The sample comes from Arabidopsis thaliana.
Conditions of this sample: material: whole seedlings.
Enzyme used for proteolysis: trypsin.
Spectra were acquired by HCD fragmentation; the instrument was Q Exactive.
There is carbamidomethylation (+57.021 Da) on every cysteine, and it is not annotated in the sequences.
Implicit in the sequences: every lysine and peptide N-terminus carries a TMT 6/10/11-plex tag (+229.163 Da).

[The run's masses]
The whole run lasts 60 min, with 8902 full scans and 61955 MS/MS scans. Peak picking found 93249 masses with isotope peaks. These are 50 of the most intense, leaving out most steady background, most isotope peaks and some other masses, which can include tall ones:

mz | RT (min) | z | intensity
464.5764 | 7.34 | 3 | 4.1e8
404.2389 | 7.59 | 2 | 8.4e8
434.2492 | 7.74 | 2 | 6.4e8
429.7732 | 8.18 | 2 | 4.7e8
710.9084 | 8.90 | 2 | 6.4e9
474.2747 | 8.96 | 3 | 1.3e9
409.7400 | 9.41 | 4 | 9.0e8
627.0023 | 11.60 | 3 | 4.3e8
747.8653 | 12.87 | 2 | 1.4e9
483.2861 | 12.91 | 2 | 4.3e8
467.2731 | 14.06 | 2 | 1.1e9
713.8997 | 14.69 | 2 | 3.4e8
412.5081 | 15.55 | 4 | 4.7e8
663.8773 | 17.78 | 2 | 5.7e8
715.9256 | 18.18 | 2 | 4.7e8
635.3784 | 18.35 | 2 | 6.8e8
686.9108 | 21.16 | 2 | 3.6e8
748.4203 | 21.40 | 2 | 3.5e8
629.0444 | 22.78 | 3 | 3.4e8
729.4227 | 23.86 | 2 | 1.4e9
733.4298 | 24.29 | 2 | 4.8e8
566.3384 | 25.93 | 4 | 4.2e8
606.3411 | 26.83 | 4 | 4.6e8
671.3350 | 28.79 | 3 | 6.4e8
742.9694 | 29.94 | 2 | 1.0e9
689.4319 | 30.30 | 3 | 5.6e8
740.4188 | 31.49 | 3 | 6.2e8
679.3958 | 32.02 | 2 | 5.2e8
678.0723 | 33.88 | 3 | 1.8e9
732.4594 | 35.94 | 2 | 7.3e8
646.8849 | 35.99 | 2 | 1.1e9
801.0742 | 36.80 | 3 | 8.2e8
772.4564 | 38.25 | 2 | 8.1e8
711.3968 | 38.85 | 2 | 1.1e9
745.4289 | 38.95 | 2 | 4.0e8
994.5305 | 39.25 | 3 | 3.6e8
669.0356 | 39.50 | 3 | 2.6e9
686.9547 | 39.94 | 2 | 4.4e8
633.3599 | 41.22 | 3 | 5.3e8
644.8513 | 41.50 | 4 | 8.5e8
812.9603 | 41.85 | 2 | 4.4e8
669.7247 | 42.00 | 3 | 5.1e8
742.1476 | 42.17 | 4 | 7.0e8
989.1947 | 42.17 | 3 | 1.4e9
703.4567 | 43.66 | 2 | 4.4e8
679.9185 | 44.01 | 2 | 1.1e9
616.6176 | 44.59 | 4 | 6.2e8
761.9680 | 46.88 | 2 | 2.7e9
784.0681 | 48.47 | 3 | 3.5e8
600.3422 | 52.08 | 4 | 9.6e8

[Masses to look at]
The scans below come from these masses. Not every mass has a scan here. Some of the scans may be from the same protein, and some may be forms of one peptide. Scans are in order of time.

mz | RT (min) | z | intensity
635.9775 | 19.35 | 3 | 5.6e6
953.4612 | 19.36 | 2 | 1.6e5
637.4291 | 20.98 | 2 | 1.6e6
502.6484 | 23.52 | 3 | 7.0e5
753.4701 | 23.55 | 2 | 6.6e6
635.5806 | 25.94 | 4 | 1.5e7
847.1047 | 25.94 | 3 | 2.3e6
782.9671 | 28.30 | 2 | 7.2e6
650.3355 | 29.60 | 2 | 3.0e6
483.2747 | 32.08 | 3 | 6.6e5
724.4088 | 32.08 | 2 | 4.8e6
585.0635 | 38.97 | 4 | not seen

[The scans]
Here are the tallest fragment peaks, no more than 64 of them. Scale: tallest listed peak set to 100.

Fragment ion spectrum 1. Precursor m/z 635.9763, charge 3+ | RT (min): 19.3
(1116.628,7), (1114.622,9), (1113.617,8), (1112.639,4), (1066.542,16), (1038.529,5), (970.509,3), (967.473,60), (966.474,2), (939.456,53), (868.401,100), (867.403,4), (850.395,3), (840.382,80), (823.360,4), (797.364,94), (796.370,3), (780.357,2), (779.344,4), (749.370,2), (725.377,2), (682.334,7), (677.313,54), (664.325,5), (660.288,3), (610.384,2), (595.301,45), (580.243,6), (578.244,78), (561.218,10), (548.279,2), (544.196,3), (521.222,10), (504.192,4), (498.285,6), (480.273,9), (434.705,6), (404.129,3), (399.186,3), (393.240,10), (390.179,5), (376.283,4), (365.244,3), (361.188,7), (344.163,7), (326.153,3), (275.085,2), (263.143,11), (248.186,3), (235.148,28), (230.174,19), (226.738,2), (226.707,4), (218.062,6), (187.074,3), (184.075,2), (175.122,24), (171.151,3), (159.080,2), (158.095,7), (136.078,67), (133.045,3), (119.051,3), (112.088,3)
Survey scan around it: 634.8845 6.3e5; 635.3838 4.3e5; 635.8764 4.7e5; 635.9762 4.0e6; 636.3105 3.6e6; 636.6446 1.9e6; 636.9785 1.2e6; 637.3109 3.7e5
Fragment annotation:
m/z 175.122: y1
m/z 361.188: y3
m/z 521.222: y4
m/z 578.244: y5
m/z 677.313: y6
m/z 840.382: y7
m/z 939.456: y8
m/z 1038.529: y9
m/z 393.240: b1
m/z 480.273: b2
m/z 595.301: b3
m/z 682.334: b4
m/z 797.364: b5
m/z 868.401: b6
m/z 967.473: b7
m/z 1066.542: b8
m/z 158.095: y1-17
m/z 344.163: y3-17
m/z 504.192: y4-17
m/z 561.218: y5-17
m/z 660.288: y6-17
m/z 823.360: y7-17
m/z 664.325: b4-18
m/z 850.395: b6-18
m/z 365.244: a1
m/z 159.080: int. DA-28
m/z 187.074: int. DA
m/z 218.062: int. GC
m/z 235.148: int. VY-28
m/z 263.143: int. VY
m/z 275.085: int. GCG
m/z 404.129: int. GCGE
m/z 112.088: imm. R-17
m/z 133.045: imm. C(cam)
m/z 136.078: imm. Y
m/z 230.174: tag ion
Candidates, best first:
* YSN[+0.9840]SDAVVYVGCGER - 0.99

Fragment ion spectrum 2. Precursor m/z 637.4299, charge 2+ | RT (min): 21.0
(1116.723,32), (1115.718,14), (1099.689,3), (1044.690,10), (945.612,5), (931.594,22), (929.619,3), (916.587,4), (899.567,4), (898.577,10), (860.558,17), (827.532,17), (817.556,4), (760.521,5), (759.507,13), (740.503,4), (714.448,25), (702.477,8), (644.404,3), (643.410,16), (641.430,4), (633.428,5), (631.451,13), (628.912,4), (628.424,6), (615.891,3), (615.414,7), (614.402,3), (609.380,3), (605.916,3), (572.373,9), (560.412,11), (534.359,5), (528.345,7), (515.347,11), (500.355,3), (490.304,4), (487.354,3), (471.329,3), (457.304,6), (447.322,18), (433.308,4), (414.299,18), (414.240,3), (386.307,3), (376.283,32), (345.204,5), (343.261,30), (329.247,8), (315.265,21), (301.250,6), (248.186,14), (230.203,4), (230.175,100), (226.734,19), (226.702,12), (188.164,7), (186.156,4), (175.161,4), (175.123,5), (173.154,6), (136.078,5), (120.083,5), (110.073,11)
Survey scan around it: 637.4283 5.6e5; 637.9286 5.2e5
Fragment annotation:
m/z 376.283: y1
m/z 447.322: y2
m/z 560.412: y3
m/z 631.451: y4
m/z 702.477: y5
m/z 759.507: y6
m/z 860.558: y7
m/z 931.594: y8
m/z 343.261: b1
m/z 414.299: b2
m/z 515.347: b3
m/z 572.373: b4
m/z 643.410: b5
m/z 714.448: b6
m/z 827.532: b7
m/z 898.577: b8
m/z 315.265: a1
m/z 386.307: a2
m/z 487.354: a3
m/z 615.414: a5
m/z 628.424: parent-18^2+
m/z 628.912: parent-17^2+
m/z 230.175: tag ion
m/z 644.404: b5 iso1
m/z 760.521: y6 iso1
m/z 899.567: b8 iso1
Candidates, best first:
* LATGAALAK - 0.99

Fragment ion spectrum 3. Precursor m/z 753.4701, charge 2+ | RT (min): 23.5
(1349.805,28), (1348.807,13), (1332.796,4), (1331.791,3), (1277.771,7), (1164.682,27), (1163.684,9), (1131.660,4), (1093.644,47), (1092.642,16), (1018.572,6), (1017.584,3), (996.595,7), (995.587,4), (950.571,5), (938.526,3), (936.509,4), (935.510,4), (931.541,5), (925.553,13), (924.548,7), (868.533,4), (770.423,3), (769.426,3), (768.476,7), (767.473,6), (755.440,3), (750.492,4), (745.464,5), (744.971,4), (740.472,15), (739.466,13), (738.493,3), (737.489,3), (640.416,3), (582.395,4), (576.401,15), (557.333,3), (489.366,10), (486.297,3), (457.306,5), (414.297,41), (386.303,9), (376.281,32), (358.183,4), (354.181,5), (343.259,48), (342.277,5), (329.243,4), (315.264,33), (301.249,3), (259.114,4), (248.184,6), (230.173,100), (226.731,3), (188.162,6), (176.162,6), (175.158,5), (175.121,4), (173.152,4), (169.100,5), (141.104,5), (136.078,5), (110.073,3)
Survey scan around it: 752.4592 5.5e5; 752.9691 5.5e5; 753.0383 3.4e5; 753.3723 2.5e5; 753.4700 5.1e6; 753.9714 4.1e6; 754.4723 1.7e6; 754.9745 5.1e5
Fragment annotation:
m/z 376.281: y1
m/z 489.366: y2
m/z 576.401: y3
m/z 739.466: y4
m/z 924.548: y6
m/z 995.587: y7
m/z 1092.642: y8
m/z 1163.684: y9
m/z 343.259: b1
m/z 414.297: b2
m/z 582.395: b4
m/z 767.473: b6
m/z 315.264: a1
m/z 386.303: a2
m/z 354.181: int. PAGQ
m/z 136.078: imm. Y
m/z 230.173: tag ion
Candidates, best first:
* IAPAGQYSLK - 0.99

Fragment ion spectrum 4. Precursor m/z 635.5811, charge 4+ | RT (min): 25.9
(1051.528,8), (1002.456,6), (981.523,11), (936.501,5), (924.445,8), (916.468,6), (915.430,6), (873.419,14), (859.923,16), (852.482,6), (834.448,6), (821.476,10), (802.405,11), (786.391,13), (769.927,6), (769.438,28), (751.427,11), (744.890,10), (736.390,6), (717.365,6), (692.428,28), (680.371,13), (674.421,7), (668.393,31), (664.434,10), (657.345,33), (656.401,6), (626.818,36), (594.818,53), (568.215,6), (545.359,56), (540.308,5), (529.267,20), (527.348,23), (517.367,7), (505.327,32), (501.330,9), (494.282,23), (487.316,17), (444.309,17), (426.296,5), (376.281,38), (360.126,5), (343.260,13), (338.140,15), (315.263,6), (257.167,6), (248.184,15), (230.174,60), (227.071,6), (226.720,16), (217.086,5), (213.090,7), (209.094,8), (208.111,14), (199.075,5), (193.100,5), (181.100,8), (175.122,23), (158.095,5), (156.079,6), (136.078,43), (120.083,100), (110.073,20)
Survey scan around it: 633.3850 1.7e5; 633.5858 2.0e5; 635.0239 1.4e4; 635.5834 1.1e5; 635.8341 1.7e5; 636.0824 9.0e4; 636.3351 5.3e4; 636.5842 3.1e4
Fragment annotation:
m/z 175.122: y1
m/z 494.282: y4
m/z 657.345: y5
m/z 786.391: y6
m/z 873.419: y7
m/z 1002.456: y8
m/z 680.371: y9^2+
m/z 744.890: y10^2+
m/z 802.405: y11^2+
m/z 859.923: y12^2+
m/z 924.445: y13^2+
m/z 343.260: b1
m/z 444.309: b2
m/z 545.359: b3
m/z 692.428: b4
m/z 821.476: b5
m/z 936.501: b6
m/z 1051.528: b7
m/z 158.095: y1-17
m/z 257.167: y2-17
m/z 736.390: y10-17^2+
m/z 915.430: y13-18^2+
m/z 426.296: b2-18
m/z 527.348: b3-18
m/z 674.421: b4-18
m/z 315.263: a1
m/z 517.367: a3
m/z 664.434: a4
m/z 199.075: int. ES-18
m/z 217.086: int. ES
m/z 487.316: int. EK
m/z 717.365: int. DDEK
m/z 120.083: imm. F
m/z 136.078: imm. Y
m/z 230.174: tag ion
Candidates, best first:
* LTTFEDDEKESEYGYVR - 0.99

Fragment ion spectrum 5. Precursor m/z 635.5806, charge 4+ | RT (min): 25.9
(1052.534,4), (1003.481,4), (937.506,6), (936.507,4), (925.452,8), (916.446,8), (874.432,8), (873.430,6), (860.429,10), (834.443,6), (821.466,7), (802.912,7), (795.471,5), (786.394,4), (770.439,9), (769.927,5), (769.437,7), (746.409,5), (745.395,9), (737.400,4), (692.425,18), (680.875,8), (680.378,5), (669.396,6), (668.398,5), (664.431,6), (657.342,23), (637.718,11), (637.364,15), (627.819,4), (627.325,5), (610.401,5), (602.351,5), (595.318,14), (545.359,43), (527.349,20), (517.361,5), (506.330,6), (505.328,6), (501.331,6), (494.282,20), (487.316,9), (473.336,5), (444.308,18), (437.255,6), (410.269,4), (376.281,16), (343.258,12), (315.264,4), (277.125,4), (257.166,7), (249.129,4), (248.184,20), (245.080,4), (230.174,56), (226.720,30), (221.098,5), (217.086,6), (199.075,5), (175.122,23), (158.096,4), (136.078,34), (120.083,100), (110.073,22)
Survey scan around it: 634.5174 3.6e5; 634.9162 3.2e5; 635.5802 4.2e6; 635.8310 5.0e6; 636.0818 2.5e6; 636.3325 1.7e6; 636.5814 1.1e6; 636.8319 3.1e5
The same precursor as scan 4 and at about the same time. Shared peaks include scan 4's b5, b6, y1, y4, y5, y6, y7 and y9^2+.
Fragment annotation:
m/z 175.122: y1
m/z 437.255: y3
m/z 494.282: y4
m/z 657.342: y5
m/z 786.394: y6
m/z 873.430: y7
m/z 680.378: y9^2+
m/z 343.258: b1
m/z 444.308: b2
m/z 545.359: b3
m/z 692.425: b4
m/z 821.466: b5
m/z 936.507: b6
m/z 769.437: b9^2+
m/z 158.096: y1-17
m/z 257.166: y2-17
m/z 527.349: b3-18
m/z 315.264: a1
m/z 517.361: a3
m/z 664.431: a4
m/z 199.075: int. ES-18
m/z 217.086: int. ES
m/z 221.098: int. YG
m/z 245.080: int. ED
m/z 249.129: int. TF
m/z 277.125: int. FE
m/z 487.316: int. EK
m/z 602.351: int. DEK
m/z 120.083: imm. F
m/z 136.078: imm. Y
m/z 230.174: tag ion
m/z 680.875: y9^2+ iso1
m/z 769.927: b9^2+ iso1
m/z 770.439: b9^2+ iso2
Candidates, best first:
* LTTFEDDEKESEYGYVR - 0.99

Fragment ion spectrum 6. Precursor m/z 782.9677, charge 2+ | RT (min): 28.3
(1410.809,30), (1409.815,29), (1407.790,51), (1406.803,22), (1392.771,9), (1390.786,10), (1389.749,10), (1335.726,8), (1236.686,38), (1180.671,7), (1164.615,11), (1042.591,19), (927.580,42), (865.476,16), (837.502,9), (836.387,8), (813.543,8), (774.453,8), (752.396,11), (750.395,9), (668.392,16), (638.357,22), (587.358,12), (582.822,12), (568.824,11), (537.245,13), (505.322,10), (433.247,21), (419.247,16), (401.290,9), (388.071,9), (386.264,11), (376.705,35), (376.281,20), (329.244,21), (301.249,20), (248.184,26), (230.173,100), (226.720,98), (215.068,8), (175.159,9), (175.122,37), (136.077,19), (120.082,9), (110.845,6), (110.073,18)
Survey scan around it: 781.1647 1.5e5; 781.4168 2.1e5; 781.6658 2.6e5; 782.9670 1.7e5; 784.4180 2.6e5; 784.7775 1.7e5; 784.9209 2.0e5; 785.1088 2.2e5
Fragment annotation:
m/z 175.122: y1
m/z 401.290: y3
m/z 587.358: y5
m/z 813.543: y7
m/z 927.580: y8
m/z 1042.591: y9
m/z 1236.686: y11
m/z 329.244: b1
m/z 386.264: b2
m/z 638.357: b4
m/z 752.396: b5
m/z 865.476: b6
m/z 433.247: b6^2+
m/z 1164.615: b9
m/z 582.822: b9^2+
m/z 1390.786: b11
m/z 505.322: b3-18
m/z 301.249: a1
m/z 774.453: parent-17^2+
m/z 110.073: imm. H
m/z 230.173: tag ion
Candidates, best first:
* VGHDNLIGEIIR - 0.99

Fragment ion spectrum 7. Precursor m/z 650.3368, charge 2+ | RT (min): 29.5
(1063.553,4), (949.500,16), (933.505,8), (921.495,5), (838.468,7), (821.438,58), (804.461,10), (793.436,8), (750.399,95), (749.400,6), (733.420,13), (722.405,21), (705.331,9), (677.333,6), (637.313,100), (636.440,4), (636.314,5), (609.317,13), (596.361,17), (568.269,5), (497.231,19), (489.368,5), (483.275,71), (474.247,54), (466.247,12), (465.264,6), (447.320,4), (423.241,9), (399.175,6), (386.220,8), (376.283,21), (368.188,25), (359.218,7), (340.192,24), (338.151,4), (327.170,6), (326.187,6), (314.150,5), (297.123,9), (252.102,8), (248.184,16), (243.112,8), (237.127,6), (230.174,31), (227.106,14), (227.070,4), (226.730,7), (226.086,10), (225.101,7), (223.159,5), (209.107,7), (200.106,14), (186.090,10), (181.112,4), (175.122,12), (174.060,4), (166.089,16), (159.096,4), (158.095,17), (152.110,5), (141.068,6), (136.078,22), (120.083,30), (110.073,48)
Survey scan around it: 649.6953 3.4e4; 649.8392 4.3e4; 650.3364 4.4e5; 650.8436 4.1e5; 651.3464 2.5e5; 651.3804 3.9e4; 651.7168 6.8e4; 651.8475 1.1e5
Fragment annotation:
m/z 166.089: y1
m/z 237.127: y2
m/z 359.218: b1
m/z 474.247: b2
m/z 637.313: b3
m/z 750.399: b4
m/z 821.438: b5
m/z 949.500: b6
m/z 609.317: a3
m/z 722.405: a4
m/z 793.436: a5
m/z 921.495: a6
m/z 158.095: int. NA-28
m/z 186.090: int. NA
m/z 200.106: int. AQ
m/z 243.112: int. QN
m/z 314.150: int. AQN
m/z 120.083: imm. F
m/z 136.078: imm. Y
m/z 230.174: tag ion
m/z 159.096: int. NA-28 iso1
Candidates, best first:
* EDYLAQNAF - 0.99

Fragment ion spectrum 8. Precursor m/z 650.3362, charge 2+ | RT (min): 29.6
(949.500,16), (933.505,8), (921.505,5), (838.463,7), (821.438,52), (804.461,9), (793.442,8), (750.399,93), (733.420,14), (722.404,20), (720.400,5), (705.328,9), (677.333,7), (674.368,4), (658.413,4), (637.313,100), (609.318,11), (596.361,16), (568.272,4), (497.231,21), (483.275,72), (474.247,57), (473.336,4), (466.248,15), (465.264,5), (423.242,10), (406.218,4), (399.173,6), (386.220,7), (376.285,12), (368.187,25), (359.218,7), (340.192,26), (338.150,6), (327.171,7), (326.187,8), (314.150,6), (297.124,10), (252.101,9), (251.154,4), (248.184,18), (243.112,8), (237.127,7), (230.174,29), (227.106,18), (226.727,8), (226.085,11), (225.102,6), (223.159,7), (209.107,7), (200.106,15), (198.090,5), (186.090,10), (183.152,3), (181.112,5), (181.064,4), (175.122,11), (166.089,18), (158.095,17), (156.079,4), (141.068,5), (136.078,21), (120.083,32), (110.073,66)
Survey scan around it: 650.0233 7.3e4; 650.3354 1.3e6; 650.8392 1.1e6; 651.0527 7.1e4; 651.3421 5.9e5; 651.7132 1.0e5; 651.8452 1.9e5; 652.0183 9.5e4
Same precursor as scan 7 and at about the same time. The peaks in common include that scan's b1, b2, b3, b4, b5, b6, y1 and y2.
Fragment annotation:
m/z 166.089: y1
m/z 237.127: y2
m/z 359.218: b1
m/z 474.247: b2
m/z 637.313: b3
m/z 750.399: b4
m/z 821.438: b5
m/z 949.500: b6
m/z 609.318: a3
m/z 722.404: a4
m/z 793.442: a5
m/z 921.505: a6
m/z 314.150: int. AQN
m/z 120.083: imm. F
m/z 136.078: imm. Y
m/z 230.174: tag ion
Candidates, best first:
* EDYLAQNAF - 0.99

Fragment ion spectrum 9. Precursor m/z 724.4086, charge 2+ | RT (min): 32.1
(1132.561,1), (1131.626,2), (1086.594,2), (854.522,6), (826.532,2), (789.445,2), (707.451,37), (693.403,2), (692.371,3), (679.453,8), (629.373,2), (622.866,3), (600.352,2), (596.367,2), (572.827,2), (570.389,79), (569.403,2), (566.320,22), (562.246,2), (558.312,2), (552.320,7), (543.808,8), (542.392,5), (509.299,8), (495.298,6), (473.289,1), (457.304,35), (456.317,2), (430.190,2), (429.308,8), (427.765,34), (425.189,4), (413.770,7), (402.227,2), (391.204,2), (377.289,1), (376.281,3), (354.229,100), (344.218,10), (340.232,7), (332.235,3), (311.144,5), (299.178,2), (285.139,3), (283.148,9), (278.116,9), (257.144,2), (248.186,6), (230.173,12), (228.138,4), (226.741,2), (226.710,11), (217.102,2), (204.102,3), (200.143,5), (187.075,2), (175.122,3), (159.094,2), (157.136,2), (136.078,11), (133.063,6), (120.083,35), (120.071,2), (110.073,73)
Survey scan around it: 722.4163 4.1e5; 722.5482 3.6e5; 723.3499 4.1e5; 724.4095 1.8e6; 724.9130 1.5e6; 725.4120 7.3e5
Fragment annotation:
m/z 133.063: y1
m/z 204.102: y2
m/z 344.218: b1
m/z 457.304: b2
m/z 570.389: b3
m/z 707.451: b4
m/z 854.522: b5
m/z 427.765: b5^2+
m/z 509.299: b6^2+
m/z 1131.626: b7
m/z 566.320: b7^2+
m/z 622.866: b8^2+
m/z 187.075: y2-17
m/z 299.178: y3-18
m/z 429.308: a2
m/z 542.392: a3
m/z 679.453: a4
m/z 826.532: a5
m/z 200.143: int. NL-28
m/z 228.138: int. NL
m/z 257.144: int. HF-28
m/z 278.116: int. YN
m/z 283.148: int. FY-28
m/z 285.139: int. HF
m/z 311.144: int. FY
m/z 391.204: int. YNL
m/z 425.189: int. FYN
m/z 562.246: int. HFYN
m/z 110.073: imm. H
m/z 120.083: imm. F
m/z 136.078: imm. Y
m/z 230.173: tag ion
Candidates, best first:
* NIIHFYNLAN - 0.99

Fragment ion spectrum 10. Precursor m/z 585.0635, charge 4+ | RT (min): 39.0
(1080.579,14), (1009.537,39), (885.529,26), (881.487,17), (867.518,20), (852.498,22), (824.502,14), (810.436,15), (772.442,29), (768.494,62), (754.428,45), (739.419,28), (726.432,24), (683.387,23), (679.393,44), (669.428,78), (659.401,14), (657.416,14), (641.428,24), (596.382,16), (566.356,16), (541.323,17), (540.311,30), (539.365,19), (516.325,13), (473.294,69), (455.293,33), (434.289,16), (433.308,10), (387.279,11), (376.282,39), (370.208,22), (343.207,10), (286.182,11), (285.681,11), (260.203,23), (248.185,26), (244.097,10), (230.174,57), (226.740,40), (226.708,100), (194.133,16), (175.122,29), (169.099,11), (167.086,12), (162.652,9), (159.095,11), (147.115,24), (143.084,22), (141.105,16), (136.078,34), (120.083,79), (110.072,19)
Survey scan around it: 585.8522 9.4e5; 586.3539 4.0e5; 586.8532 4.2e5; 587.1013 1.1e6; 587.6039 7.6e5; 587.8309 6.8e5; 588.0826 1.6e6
Fragment annotation:
m/z 175.122: y1
m/z 387.279: y3
m/z 516.325: y4
m/z 679.393: y5
m/z 810.436: y6
m/z 881.487: y7
m/z 1009.537: y9
m/z 1080.579: y10
m/z 473.294: b3
m/z 669.428: b5
m/z 768.494: b6
m/z 455.293: b3-18
m/z 641.428: a5
m/z 244.097: int. ADG
m/z 136.078: imm. Y
m/z 230.174: tag ion
Candidates, best first:
* VSGPVVVADGM[+15.9949]AGAAMYELVR - 0.99

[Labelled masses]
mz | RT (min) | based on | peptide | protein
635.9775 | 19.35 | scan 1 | YSN[+0.9840]SDAVVYVGCGER | VHA-A
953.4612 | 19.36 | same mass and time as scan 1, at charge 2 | YSN[+0.9840]SDAVVYVGCGER | VHA-A
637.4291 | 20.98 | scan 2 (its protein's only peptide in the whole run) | LATGAALAK | Uncharacterized protein (A0A5S9XZC8) (rests on one peptide)
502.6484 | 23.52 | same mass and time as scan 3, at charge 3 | IAPAGQYSLK | VHA-A
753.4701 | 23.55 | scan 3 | IAPAGQYSLK | VHA-A
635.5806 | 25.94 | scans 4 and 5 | LTTFEDDEKESEYGYVR | VHA-A
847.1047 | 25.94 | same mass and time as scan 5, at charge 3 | LTTFEDDEKESEYGYVR | VHA-A
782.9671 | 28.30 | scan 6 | VGHDNLIGEIIR | VHA-A
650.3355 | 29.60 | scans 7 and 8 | EDYLAQNAF | VHA-A
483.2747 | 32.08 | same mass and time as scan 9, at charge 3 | NIIHFYNLAN | VHA-A
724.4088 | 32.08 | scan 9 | NIIHFYNLAN | VHA-A
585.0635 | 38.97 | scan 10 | VSGPVVVADGM[+15.9949]AGAAMYELVR | VHA-A

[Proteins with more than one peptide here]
- Scans 1, 3, 4, 5, 6, 7, 8, 9 and 10: 7 peptides of V-type proton ATPase catalytic subunit A (VHA-A, O23654). These scans cover residues 9-25, 27-59, 181-190, 268-282, 520-528 and 546-555 of its 623 residues.